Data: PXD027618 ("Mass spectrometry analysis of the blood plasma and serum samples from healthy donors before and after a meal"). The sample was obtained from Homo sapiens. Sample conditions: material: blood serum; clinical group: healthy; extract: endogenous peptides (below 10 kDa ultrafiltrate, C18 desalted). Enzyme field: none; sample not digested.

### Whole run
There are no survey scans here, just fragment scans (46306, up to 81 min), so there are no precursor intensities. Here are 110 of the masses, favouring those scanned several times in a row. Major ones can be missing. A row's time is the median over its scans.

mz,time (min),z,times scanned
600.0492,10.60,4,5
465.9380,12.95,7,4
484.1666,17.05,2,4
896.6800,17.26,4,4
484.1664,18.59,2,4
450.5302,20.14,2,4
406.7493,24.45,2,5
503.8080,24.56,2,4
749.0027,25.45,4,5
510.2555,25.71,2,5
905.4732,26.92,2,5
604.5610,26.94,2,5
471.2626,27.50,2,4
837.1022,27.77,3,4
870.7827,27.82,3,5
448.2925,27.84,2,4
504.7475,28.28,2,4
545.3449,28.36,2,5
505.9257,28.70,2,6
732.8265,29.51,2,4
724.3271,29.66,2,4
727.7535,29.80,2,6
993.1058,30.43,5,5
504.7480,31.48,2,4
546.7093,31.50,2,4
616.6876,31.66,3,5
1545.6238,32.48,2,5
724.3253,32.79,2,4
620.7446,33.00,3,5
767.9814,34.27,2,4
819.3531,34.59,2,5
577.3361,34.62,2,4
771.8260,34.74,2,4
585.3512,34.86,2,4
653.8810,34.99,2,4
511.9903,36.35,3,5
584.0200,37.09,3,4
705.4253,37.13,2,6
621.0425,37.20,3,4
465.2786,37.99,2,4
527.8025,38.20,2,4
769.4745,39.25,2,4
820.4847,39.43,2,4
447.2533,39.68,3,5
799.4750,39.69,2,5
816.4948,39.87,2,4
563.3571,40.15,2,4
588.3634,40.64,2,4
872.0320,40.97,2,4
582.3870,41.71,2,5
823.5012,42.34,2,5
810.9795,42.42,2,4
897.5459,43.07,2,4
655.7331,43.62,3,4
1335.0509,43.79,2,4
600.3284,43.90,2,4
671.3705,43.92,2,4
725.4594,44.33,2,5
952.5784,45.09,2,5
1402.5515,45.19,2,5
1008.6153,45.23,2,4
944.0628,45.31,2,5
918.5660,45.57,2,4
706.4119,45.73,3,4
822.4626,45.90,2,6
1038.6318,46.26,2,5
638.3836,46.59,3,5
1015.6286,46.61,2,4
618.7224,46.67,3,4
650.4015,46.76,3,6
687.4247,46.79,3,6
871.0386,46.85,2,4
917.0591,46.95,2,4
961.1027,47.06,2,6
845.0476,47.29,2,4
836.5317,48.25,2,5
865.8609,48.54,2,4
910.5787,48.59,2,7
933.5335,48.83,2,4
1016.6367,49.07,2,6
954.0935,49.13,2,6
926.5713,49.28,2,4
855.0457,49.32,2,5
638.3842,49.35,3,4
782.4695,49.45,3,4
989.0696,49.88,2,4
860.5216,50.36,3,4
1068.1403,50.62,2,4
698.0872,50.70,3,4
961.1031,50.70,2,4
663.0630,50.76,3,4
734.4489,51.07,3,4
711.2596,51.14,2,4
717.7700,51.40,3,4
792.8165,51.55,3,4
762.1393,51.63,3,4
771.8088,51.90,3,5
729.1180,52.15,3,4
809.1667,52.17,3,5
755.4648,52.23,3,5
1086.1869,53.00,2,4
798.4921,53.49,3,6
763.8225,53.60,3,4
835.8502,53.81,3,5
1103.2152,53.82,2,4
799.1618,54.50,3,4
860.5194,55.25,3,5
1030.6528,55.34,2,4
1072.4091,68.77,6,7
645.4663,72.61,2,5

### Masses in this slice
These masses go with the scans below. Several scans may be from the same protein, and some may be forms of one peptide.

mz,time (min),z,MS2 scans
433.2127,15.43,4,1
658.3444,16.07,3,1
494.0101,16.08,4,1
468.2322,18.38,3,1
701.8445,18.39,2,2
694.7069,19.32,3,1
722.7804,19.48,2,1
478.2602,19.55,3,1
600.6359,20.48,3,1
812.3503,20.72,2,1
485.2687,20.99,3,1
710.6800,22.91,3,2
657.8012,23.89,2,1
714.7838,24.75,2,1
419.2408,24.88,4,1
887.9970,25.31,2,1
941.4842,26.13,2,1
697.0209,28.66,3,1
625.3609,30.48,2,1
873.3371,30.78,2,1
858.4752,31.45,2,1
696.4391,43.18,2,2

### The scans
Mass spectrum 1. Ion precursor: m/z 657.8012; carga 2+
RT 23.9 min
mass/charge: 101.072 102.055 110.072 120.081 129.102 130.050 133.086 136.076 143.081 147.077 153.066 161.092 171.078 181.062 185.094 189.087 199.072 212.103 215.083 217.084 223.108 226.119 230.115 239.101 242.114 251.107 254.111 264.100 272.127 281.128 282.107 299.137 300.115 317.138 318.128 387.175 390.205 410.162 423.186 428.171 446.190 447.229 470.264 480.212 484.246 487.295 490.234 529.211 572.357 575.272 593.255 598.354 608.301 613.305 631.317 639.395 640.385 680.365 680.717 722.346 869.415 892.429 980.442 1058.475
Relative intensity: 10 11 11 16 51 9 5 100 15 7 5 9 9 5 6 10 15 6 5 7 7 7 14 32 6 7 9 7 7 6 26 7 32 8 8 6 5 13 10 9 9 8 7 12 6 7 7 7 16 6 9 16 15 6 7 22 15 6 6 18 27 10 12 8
Peak identities: imm Q 101.072, a1 102.055, imm F 120.081, b1 130.050, imm Y 136.076, int. PS 185.094, a2 189.087, b2-18 199.072, int. TQ-18 212.103, b2 217.084, int. SY-28 223.108, int. TQ 230.115, y2 239.101, int. GPS 242.114, int. SY 251.107, b3-18 300.115, b3 318.128, y4 423.186, b4-18 428.171, b4 446.190, int. FNKG 447.229, y5 480.212, y9-18^2 490.234, b5 593.255, y6 608.301, y7 722.346, y8 869.415, b8 892.429, y9-17 980.442, b10-18 1058.475
Best match: (ac)-SSTQFNKGPSYG
Confidence: secure, 99%
Source protein: Calponin-2 (CNN2, Q99439)

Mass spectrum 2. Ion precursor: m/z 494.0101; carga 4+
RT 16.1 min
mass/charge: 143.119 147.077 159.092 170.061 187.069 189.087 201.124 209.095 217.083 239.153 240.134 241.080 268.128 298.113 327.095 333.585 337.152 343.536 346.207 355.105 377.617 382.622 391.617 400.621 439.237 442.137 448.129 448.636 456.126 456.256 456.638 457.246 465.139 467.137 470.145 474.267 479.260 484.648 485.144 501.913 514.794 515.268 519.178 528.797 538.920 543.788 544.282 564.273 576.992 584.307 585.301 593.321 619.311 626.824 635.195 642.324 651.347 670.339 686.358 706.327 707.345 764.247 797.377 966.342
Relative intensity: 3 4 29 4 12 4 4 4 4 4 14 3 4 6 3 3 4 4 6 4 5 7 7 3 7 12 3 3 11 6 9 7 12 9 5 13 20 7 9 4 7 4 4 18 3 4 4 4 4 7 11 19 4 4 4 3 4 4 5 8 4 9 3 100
Peak identities: y1 147.077, imm W 159.092, y3 346.207, y4-18 456.256, y4-17 457.246, y4 474.267, b8^2 479.260, b9^2 528.797, y9^2 544.282, b10-18^2 584.307, y5-17 585.301, b10^2 593.321, b11^2 686.358
Best match: RQKKESEAVEWQQKAQ
Confidence: secure, 99%
Source protein: Moesin (MSN, P26038)

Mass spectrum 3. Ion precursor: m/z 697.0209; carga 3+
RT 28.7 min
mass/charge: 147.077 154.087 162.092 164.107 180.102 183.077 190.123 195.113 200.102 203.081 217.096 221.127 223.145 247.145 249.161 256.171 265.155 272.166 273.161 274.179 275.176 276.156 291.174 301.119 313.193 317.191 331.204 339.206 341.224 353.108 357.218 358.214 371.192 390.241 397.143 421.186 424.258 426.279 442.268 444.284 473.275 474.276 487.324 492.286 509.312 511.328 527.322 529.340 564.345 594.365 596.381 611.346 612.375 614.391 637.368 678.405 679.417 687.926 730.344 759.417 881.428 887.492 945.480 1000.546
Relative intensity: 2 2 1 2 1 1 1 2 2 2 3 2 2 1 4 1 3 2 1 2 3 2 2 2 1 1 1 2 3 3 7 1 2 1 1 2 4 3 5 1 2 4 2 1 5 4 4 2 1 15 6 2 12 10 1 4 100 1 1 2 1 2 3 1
Peak identities: b2-17 183.077, b2 200.102, y2 276.156, y8-17^2 492.286, y5-18 612.375, b12^2 730.344, y6 759.417, y14^2 881.428, y7 887.492, y15^2 945.480, y8 1000.546
Best match: AQKDEEKMEIQEIQLKE
Confidence: probable, 90%
Source protein: Tropomyosin alpha-1 chain (TPM1, P09493)

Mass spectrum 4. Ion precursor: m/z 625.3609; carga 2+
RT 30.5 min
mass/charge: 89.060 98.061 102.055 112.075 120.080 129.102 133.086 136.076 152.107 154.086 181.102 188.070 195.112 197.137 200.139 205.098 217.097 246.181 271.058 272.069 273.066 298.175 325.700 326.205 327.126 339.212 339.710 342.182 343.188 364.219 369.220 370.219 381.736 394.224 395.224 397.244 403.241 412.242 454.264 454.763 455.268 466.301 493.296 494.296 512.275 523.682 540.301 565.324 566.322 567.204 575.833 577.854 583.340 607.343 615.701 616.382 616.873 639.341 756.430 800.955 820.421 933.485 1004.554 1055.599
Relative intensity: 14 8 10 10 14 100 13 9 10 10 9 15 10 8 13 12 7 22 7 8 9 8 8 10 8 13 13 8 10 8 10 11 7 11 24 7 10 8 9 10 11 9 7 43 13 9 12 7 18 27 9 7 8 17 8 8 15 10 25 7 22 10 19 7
Peak identities: b2 195.112, y2 246.181, int. PTV 298.175, int. PGGD 327.126, b4 395.224, int. PTVV 397.244, a5 466.301, b5 494.296, y8 756.430, b9 820.421, b10 933.485, b11 1004.554, y11 1055.599
Best match: PPTVVPGGDLAKV
Confidence: probable, 85%
Source protein: Tubulin alpha-1A chain (TUBA1A, Q71U36) (or a close relative)

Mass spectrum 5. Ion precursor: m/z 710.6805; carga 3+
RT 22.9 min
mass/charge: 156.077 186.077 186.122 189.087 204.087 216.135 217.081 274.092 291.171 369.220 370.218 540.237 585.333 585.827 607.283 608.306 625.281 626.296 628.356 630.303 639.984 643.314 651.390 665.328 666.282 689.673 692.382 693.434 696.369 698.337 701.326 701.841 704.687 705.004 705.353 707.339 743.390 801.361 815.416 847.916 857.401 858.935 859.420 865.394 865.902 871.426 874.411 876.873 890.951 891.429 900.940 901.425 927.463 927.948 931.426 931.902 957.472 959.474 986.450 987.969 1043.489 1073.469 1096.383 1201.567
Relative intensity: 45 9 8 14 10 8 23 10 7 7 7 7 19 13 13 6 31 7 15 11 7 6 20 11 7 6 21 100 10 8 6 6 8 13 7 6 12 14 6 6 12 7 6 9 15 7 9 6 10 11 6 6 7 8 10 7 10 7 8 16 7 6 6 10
Peak identities: y1 156.077, a2 189.087, b2 217.081, b12^2 665.328, prec-18^3 704.687, prec-17^3 705.004, b13-17^2 707.339, y7 801.361, b8 857.401, y15^2 865.394, b16^2 865.902, y16^2 900.940, b17^2 931.426, y17^2 957.472, b9 986.450, b18^2 987.969, b10 1073.469, b11 1201.567
Best match: SELANARDESKKTANDMIH
Confidence: secure, 99%
Source protein: Moesin (MSN, P26038)

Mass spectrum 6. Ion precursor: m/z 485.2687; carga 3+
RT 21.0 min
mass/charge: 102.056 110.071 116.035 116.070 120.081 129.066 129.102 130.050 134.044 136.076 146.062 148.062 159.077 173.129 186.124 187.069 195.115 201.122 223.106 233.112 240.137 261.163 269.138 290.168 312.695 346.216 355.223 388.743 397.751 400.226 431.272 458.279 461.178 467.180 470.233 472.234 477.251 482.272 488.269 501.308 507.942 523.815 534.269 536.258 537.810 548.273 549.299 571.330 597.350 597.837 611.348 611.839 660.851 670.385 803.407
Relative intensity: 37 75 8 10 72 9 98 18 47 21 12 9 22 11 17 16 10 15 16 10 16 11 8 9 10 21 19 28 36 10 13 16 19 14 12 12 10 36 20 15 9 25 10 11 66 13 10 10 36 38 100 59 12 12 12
Peak identities: imm H 110.071, y1-18 116.035, imm F 120.081, y1 134.044, b2 159.077, y2 233.112, int. VFV 346.216, b10^2 488.269, b6-18 534.269, b11^2 537.810, int. PRAVF 571.330, b12^2 611.348, b12^2 M+1 611.839
Best match: TGAGKHVPRAVFVD
Confidence: probable, 90%
Source protein: Tubulin alpha-1A chain (TUBA1A, Q71U36) (or a close relative)

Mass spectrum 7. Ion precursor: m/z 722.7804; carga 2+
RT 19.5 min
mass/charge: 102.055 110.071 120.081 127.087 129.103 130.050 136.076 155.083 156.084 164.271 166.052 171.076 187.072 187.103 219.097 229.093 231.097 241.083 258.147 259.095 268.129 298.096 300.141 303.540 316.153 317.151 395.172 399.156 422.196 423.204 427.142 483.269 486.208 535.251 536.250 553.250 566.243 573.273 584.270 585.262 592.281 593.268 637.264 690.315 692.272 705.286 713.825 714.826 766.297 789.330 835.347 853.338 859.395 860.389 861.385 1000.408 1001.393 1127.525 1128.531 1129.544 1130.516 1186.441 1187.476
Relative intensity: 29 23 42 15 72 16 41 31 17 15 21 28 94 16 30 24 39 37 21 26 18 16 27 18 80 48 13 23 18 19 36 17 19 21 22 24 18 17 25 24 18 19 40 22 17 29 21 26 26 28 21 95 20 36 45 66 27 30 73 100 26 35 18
Peak identities: a1 102.055, imm F 120.081, y1 166.052, a2 231.097, b2-18 241.083, b2 259.095, b3-18 298.096, b4-18 427.142, y4 566.243, y5-64 573.273, y5 637.264, y6 766.297, y7-64 789.330, y7-18 835.347, y7 853.338, y8 1000.408, y10 1186.441
Best match: EEGEFSEAREDM(ox)
Confidence: secure, 99%
Source protein: Tubulin alpha-1A chain (TUBA1A, Q71U36) (or a close relative)

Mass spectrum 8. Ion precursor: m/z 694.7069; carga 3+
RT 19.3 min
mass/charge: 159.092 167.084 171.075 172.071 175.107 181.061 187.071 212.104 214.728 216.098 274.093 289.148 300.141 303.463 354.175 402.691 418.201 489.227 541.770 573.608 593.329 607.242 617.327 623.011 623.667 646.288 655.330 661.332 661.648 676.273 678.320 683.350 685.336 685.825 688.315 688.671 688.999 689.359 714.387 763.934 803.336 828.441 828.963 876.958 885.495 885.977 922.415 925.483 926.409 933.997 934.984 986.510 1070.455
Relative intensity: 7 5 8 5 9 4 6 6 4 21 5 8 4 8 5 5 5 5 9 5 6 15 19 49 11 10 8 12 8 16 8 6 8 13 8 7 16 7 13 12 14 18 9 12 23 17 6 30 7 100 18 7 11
Peak identities: b2 216.098, y9^2 593.329, y15^3 623.011, b6 655.330, prec-18^3 688.671, prec-17^3 688.999, y11^2 714.387, y12^2 763.934, y13^2 828.441, y14-17^2 876.958, y14^2 885.495, y15-17^2 925.483, y15^2 933.997
Best match: TNPNEVLEKRNKIREQN
Confidence: probable, 90%
Source protein: Gamma-adducin (ADD3, Q9UEY8)

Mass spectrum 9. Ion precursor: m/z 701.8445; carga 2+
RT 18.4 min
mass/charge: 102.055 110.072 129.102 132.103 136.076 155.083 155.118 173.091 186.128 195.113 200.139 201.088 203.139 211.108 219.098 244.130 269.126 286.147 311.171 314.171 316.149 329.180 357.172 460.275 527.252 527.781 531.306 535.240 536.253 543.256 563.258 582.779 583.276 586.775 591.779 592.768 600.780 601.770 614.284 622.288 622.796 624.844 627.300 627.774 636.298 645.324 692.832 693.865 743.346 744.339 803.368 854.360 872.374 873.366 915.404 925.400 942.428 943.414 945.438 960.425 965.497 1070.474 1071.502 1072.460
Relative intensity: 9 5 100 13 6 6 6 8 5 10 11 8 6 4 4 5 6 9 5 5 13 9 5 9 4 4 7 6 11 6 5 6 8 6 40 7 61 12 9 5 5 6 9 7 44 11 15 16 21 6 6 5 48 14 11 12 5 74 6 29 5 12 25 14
Peak identities: a1 102.055, y1 132.103, int. EA-28 173.091, int. AK 200.139, int. EA 201.088, y2 203.139, b2-17 269.126, b2 286.147, int. EAK-18 311.171, y3-18 314.171, int. EAK 329.180, y4 460.275, b9-18^2 527.252, y5 531.306, b9^2 536.253, b4 543.256, b10-18^2 591.779, b10^2 600.780, b5 614.284, b11-18^2 627.300, b11-17^2 627.774, b11^2 636.298, prec-18^2 692.832, b6 743.346, b6 M+1 744.339, b7-18 854.360, b7 872.374, b7 M+1 873.366, a8 915.404, b8-18 925.400, b8 943.414, b9 1071.502
Best match: ERQEAEEAKEAL
Confidence: secure, 99%
Source protein: Moesin (MSN, P26038)

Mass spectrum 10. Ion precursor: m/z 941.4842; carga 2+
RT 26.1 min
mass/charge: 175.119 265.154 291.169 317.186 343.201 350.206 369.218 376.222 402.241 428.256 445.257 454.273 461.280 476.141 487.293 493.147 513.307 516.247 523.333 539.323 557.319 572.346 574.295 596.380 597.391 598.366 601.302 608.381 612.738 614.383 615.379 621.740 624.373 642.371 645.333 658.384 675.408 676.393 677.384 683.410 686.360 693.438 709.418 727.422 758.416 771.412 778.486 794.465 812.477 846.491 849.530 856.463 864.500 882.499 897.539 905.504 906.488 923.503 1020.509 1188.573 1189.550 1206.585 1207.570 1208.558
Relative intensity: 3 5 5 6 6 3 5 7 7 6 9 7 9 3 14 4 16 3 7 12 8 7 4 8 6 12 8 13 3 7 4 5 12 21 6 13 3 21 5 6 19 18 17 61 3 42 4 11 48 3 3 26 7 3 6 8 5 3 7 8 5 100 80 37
Peak identities: nothing assigned
Best match: no peptide assigned

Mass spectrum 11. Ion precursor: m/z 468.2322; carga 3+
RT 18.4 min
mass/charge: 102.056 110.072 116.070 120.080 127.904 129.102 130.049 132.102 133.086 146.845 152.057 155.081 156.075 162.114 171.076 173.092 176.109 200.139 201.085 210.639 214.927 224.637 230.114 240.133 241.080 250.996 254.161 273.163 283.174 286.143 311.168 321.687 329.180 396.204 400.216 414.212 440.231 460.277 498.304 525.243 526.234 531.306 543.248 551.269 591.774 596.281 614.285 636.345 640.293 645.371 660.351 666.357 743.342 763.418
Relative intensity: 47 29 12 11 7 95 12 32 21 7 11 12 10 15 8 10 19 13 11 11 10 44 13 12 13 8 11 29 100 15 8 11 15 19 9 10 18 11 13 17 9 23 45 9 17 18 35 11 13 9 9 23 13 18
The same neutral mass as scan 9, in a different charge state and at about the same time. Recurring here: scan 9's b2, b4, b5, b6, y1, y4 and y5.
Peak identities: a1 102.056, y1 132.102, b2 286.143, int. EAK-18 311.168, y6-18^2 321.687, int. EAK 329.180, b3-18 396.204, int. AKEA 400.216, b3 414.212, y4 460.277, b4-18 525.243, b4-17 526.234, y5 531.306, b4 543.248, b10-18^2 591.774, b5-18 596.281, b5 614.285, y6 660.351, b6 743.342
Best match: ERQEAEEAKEAL
Confidence: secure, 99%
Source protein: Moesin (MSN, P26038)

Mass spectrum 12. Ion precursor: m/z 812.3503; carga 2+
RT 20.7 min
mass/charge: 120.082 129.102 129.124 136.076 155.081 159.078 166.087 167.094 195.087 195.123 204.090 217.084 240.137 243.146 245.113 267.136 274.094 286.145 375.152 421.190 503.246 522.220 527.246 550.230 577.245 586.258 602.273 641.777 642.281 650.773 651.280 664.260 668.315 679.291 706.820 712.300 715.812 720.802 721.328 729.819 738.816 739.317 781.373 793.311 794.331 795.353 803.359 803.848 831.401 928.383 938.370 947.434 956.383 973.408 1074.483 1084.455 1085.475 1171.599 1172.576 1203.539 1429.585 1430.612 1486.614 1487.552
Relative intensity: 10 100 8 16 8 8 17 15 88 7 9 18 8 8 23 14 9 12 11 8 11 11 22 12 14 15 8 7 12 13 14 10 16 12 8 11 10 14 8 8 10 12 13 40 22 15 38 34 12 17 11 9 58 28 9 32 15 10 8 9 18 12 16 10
Peak identities: imm F 120.082, imm Y 136.076, int. GP 155.081, int. GT 159.078, y1 166.087, a2 167.094, b2 195.087, int. SE 217.084, y2 267.136, int. SEGT 375.152, b4 421.190, y5-18 522.220, b5 550.230, b10-18^2 577.245, b10^2 586.258, y10^2 602.273, b11-18^2 641.777, b11-17^2 642.281, b11^2 650.773, y6-17 651.280, b6 664.260, y6 668.315, b12^2 679.291, y12-17^2 706.820, b13-18^2 720.802, b13-17^2 721.328, b13^2 729.819, b7 793.311, prec-18^2 803.359, prec-17^2 803.848, y7 831.401, a8 928.383, b8-18 938.370, b8 956.383, y9 1074.483, b9 1084.455, b9 M+1 1085.475, y10 1203.539, y12 1429.585, y12 M+1 1430.612, y13 1486.614
Best match: HGPEENEYKSEGTF
Confidence: secure, 99%
Source protein: Mitochondrial antiviral-signaling protein (MAVS, Q7Z434)

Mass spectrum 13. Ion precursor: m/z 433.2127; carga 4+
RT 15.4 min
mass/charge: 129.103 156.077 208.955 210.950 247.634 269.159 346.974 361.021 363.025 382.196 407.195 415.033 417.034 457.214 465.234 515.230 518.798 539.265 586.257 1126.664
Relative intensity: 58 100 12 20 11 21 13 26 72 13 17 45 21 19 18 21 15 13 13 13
Against scan 5, the neutral mass is about 400.20 Da lighter. The peaks in common include that scan's y1. Shifted by that mass, divided by the ion's charge: that scan's b8 to 457.214 (b4 here), b9 to 586.257 (b5 here), b12^2 to 465.234 (b8^2 here).
Peak identities: y1 156.077, y2 269.159, y10^3 382.196, b4 457.214, b8^2 465.234, y4 515.230, y14^3 539.265, b5 586.257
Best match: NARDESKKTANDMIH
Confidence: secure, 99%
Source protein: Moesin (MSN, P26038)

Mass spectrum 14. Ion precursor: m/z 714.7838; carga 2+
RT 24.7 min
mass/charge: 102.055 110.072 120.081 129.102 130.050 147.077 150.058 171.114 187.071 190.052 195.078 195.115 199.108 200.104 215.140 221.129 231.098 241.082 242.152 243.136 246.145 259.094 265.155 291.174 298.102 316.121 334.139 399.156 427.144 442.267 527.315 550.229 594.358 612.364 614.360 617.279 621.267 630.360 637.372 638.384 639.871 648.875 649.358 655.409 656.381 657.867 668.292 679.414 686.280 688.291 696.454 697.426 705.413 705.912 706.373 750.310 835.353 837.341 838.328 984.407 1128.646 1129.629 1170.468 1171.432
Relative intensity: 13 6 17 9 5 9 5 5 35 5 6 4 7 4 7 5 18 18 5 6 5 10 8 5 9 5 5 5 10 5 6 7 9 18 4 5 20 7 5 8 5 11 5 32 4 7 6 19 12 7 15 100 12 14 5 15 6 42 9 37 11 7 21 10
Compared with scan 7, the neutral mass is about 15.99 Da lighter. Recurring here: that scan's b2. Shifted by that mass: scan 7's y1 to 150.058, y5 to 621.267, y6 to 750.310, y7 to 837.341, y8 to 984.407.
Peak identities: a1 102.055, imm F 120.081, y1 150.058, a2 231.098, b2-18 241.082, b2 259.094, b3-18 298.102, int. GEF 334.139, b4-18 427.144, y4 550.229, y5 621.267, y6 750.310, y7 837.341, y8 984.407, y10 1170.468
Best match: EEGEFSEAREDM
Confidence: secure, 99%
Source protein: Tubulin alpha-1A chain (TUBA1A, Q71U36) (or a close relative)

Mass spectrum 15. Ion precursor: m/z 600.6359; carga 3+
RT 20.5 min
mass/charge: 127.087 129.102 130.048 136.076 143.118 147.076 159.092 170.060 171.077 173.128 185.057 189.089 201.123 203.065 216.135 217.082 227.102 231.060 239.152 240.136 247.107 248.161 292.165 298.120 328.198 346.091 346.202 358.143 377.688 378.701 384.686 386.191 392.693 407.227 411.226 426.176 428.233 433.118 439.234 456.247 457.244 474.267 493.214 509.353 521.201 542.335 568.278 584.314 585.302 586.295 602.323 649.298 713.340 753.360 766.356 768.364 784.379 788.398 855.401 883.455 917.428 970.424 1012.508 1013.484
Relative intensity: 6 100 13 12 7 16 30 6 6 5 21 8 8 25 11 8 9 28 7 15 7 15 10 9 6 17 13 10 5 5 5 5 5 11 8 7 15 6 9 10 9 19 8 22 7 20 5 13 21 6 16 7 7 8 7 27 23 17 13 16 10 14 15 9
Relative to scan 2, this peptide measures about 173.13 Da lighter. Shared peaks include that scan's y1, y3 and y4. Moved by the same mass, divided by the ion's charge: that scan's b8^2 to 392.693 (b7^2 here).
Peak identities: y1-17 130.048, y1 147.076, imm W 159.092, b2 240.136, y3-18 328.198, y3 346.202, y6-17^2 386.191, b7^2 392.693, y4-17 457.244, y4 474.267, b5 584.314, y5-17 585.302, y5-17 M+1 586.295, y5 602.323, b6 713.340, b7-18 766.356, b7 784.379, y6 788.398, b8 883.455, y7 917.428, b9 1012.508
Best match: (pyro)-QKKESEAVEWQQKAQ
Confidence: secure, 99%
Source protein: Moesin (MSN, P26038)

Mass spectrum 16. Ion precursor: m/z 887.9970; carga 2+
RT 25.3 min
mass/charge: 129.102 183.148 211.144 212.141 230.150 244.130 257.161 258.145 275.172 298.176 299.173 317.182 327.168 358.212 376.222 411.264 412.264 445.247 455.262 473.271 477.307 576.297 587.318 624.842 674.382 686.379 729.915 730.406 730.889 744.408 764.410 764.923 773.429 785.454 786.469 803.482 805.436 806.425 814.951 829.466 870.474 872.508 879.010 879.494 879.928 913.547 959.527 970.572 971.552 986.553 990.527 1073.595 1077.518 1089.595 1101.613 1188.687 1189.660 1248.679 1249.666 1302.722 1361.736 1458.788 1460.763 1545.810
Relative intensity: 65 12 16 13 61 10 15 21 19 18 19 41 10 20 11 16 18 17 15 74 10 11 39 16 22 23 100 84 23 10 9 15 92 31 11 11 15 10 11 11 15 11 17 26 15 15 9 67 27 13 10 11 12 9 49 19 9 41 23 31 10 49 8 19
Peak identities: y1-18 129.102, int. PL-28 183.148, int. PL 211.144, b2-18 212.141, b2 230.150, y2-18 257.161, y2-17 258.145, y2 275.172, int. SPL 298.176, b3-18 299.173, b3 317.182, int. PTQ 327.168, y3-18 358.212, y3 376.222, int. SPLF 445.247, y4-18 455.262, y4 473.271, y5 587.318, y11^2 624.842, b6 674.382, y6 686.379, y13^2 729.915, y13^2 M+1 730.406, y14-18^2 764.410, y14-17^2 764.923, y14^2 773.429, y7 785.454, y7 M+1 786.469, b7 805.436, b15-17^2 806.425, b15^2 814.951, prec-18^2 879.010, prec-17^2 879.494, y8 913.547, y9 970.572, b9 990.527, b10 1089.595, y10 1101.613, b11 1188.687, y11 1248.679, y11 M+1 1249.666, b12 1302.722, y12 1361.736, y13 1458.788, y14 1545.810
Best match: TKSPLFMGKVVNPTQK
Confidence: secure, 99%
Source protein: Alpha-1-antitrypsin (SERPINA1, P01009)

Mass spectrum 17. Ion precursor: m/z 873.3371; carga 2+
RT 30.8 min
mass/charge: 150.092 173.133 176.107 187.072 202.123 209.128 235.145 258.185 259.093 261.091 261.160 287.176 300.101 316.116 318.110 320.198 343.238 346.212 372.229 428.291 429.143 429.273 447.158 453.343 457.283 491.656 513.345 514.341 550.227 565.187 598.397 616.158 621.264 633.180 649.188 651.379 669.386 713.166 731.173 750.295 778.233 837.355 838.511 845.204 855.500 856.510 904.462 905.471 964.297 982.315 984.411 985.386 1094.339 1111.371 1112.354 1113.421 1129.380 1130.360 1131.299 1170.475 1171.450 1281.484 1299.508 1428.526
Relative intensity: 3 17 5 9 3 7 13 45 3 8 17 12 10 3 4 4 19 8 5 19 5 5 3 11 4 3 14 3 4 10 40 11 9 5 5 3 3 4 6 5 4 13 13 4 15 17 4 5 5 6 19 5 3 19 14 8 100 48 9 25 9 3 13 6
Against scan 14, the neutral mass is about 317.11 Da heavier. Recurring here: that scan's y4, y5, y6, y7, y8 and y10.
Peak identities: b2 187.072, b3-18 300.101, b3 318.110, b4-18 429.143, b4 447.158, y4 550.227, y5 621.264, y6 750.295, y7 837.355, y8 984.411, y9 1113.421, y10 1170.475, y11-18 1281.484, y11 1299.508, y12 1428.526
Best match: EGMEEGEFSEAREDM
Confidence: secure, 99%
Source protein: Tubulin alpha-1A chain (TUBA1A, Q71U36) (or a close relative)

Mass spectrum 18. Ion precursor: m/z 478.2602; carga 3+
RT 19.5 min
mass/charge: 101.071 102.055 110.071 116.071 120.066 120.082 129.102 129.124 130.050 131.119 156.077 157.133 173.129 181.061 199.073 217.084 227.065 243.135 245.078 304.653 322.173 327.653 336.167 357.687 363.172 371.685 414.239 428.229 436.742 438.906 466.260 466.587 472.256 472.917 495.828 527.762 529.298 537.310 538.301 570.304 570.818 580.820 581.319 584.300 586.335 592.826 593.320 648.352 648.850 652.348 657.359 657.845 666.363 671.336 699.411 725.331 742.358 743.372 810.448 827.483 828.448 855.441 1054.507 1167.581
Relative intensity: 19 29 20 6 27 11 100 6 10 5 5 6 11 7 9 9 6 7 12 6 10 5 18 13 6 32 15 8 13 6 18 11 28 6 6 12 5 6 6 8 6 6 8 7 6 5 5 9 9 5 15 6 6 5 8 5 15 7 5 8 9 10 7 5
Peak identities: a1 102.055, y2-17^2 116.071, y1 120.066, a2 217.084, b2-18 227.065, b2 245.078, b7-17^2 428.229, b7^2 436.742, b8^2 472.256, b9-18^2 527.762, y9-18^2 529.298, y9^2 538.301, b10-18^2 584.300, y10-17^2 586.335, b10^2 593.320, b11-18^2 648.352, b11-17^2 648.850, y11^2 652.348, b11^2 657.359, y6-18 699.411, b7-17 855.441, b9-18 1054.507, b10-18 1167.581
Best match: EDLEKTRAELKT
Confidence: secure, 99%
Source protein: Moesin (MSN, P26038)

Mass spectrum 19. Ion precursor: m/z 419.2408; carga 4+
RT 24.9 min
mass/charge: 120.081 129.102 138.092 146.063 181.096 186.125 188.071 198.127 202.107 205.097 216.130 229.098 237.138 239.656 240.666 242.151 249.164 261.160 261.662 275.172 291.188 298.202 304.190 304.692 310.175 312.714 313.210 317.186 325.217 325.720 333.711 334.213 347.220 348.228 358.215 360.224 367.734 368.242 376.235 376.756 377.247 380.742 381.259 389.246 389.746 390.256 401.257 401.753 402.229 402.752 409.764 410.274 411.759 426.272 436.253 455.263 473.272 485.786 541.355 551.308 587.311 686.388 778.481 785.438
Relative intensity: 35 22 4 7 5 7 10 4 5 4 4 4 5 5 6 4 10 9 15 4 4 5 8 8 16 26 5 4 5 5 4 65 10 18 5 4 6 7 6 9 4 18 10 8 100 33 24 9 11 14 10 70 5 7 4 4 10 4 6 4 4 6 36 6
Compared with scan 16, this peptide measures about 101.05 Da lighter. The peaks in common include that scan's y2, y4, y5, y6 and y7. Shifted by that mass: scan 16's b3 to 216.130 (b2 here).
Peak identities: imm F 120.081, y1-18 129.102, y2^2 138.092, b2-18 198.127, b2 216.130, y4^2 237.138, y2 275.172, y3-18 358.215, b4 426.272, b8-18^2 436.253, y4-18 455.263, y4 473.272, y9^2 485.786, y10^2 551.308, y5 587.311, y6 686.388, y7 785.438
Best match: KSPLFMGKVVNPTQK
Confidence: probable, 90%
Source protein: Alpha-1-antitrypsin (SERPINA1, P01009)

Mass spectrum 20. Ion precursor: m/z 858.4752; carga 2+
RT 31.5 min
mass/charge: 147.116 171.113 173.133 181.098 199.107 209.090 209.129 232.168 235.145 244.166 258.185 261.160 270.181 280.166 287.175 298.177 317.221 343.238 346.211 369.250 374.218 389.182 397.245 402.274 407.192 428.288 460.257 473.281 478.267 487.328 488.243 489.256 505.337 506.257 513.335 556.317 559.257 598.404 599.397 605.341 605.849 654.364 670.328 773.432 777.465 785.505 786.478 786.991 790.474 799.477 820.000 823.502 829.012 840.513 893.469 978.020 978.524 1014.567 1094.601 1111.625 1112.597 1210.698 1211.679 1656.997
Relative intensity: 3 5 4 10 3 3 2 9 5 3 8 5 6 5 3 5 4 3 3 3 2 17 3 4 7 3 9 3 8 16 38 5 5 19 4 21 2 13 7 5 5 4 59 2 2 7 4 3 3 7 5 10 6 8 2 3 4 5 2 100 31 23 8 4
Peak identities: int. PT-28 171.113, a2 181.098, int. PT 199.107, b2 209.090, int. PTV-18 280.166, int. PTV 298.177, y3 374.218, b4-18 389.182, int. PTVV 397.245, b4 407.192, y4 473.281, a5 478.267, b5-18 488.243, b5 506.257, y11^2 556.317, b6 605.341, y12^2 605.849, y7 785.505, y10 1014.567, y11-17 1094.601, y11 1111.625, y12 1210.698
Best match: (pyro)-QPPTVVPGGDLAKVQRA
Confidence: secure, 99%
Source protein: Tubulin alpha-1A chain (TUBA1A, Q71U36) (or a close relative)

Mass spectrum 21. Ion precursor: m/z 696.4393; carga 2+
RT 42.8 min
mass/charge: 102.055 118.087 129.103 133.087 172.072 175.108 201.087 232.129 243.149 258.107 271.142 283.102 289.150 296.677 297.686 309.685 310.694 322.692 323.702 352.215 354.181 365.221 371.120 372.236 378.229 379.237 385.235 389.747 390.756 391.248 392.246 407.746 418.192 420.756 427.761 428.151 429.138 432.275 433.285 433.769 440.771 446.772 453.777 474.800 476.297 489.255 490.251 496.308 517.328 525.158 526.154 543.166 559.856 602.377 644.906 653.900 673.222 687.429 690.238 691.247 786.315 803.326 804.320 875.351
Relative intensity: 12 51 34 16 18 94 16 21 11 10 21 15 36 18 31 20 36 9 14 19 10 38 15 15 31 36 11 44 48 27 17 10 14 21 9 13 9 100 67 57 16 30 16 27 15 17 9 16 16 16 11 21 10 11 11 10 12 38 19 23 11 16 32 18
Peak identities: nothing assigned
Best match: no reliable match

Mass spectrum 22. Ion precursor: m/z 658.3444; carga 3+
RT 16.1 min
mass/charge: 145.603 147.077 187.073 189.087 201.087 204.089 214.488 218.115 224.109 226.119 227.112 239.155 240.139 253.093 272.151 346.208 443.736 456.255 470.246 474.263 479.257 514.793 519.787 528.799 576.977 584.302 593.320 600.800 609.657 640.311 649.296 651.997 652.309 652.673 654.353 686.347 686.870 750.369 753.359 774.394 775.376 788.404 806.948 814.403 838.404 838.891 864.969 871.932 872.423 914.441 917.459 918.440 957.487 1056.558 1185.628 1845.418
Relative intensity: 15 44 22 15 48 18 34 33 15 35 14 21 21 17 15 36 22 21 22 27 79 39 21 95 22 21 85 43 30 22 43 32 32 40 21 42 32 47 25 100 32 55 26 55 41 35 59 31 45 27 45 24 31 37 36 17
Same neutral mass as scan 2, in a different charge state and at about the same time. Shared peaks include that scan's b8^2, b9^2, b10^2, b11^2, y1, y3 and y4.
Peak identities: y1 147.077, y2-17 201.087, y2 218.115, y3 346.208, b7^2 443.736, y4-18 456.255, b8-18^2 470.246, y4 474.263, b8^2 479.257, b9-18^2 519.787, b9^2 528.799, b10-18^2 584.302, b10^2 593.320, y11^2 652.309, prec-17^3 652.673, b11^2 686.347, b12^2 750.369, y6 788.404, b13^2 814.403, y7 917.459, b8 957.487, b9 1056.558, b10 1185.628
Best match: RQKKESEAVEWQQKAQ
Confidence: secure, 99%
Source protein: Moesin (MSN, P26038)

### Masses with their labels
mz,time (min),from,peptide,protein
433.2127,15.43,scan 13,NARDESKKTANDMIH,MSN
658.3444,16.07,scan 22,RQKKESEAVEWQQKAQ,MSN
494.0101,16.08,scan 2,RQKKESEAVEWQQKAQ,MSN
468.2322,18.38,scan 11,ERQEAEEAKEAL,MSN
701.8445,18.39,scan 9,ERQEAEEAKEAL,MSN
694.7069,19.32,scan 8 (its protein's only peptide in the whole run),TNPNEVLEKRNKIREQN,ADD3 (rests on one peptide)
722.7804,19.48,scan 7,EEGEFSEAREDM(ox),TUBA1A (or a close relative)
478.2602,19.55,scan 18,EDLEKTRAELKT,MSN
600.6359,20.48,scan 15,(pyro)-QKKESEAVEWQQKAQ,MSN
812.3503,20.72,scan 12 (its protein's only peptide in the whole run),HGPEENEYKSEGTF,MAVS (rests on one peptide)
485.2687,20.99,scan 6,TGAGKHVPRAVFVD,TUBA1A (or a close relative)
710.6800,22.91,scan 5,SELANARDESKKTANDMIH,MSN
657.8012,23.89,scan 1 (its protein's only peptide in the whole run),(ac)-SSTQFNKGPSYG,CNN2 (rests on one peptide)
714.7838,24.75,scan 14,EEGEFSEAREDM,TUBA1A (or a close relative)
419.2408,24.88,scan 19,KSPLFMGKVVNPTQK,SERPINA1
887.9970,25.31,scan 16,TKSPLFMGKVVNPTQK,SERPINA1
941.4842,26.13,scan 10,unlabelled,-
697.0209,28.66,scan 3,AQKDEEKMEIQEIQLKE,TPM1
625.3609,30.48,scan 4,PPTVVPGGDLAKV,TUBA1A (or a close relative)
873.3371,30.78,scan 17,EGMEEGEFSEAREDM,TUBA1A (or a close relative)
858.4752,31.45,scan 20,(pyro)-QPPTVVPGGDLAKVQRA,TUBA1A (or a close relative)
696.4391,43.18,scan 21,unlabelled,-

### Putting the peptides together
- Scans 2, 5, 9, 11, 13, 15, 18 and 22: 6 peptides of Moesin (MSN, P26038). These scans cover residues 392-403, 435-450, 454-465 and 527-545 of its 577 residues.
- Scans 4, 6, 7, 14, 17 and 20: 5 peptides of Tubulin alpha-1A chain (TUBA1A, Q71U36). These scans cover residues 56-69, 358-374 and 411-425 of its 451 residues. Each could also come from a close relative.
- Scans 16 and 19: 2 peptides of Alpha-1-antitrypsin (SERPINA1, P01009). These scans cover residues 403-418 of its 418 residues.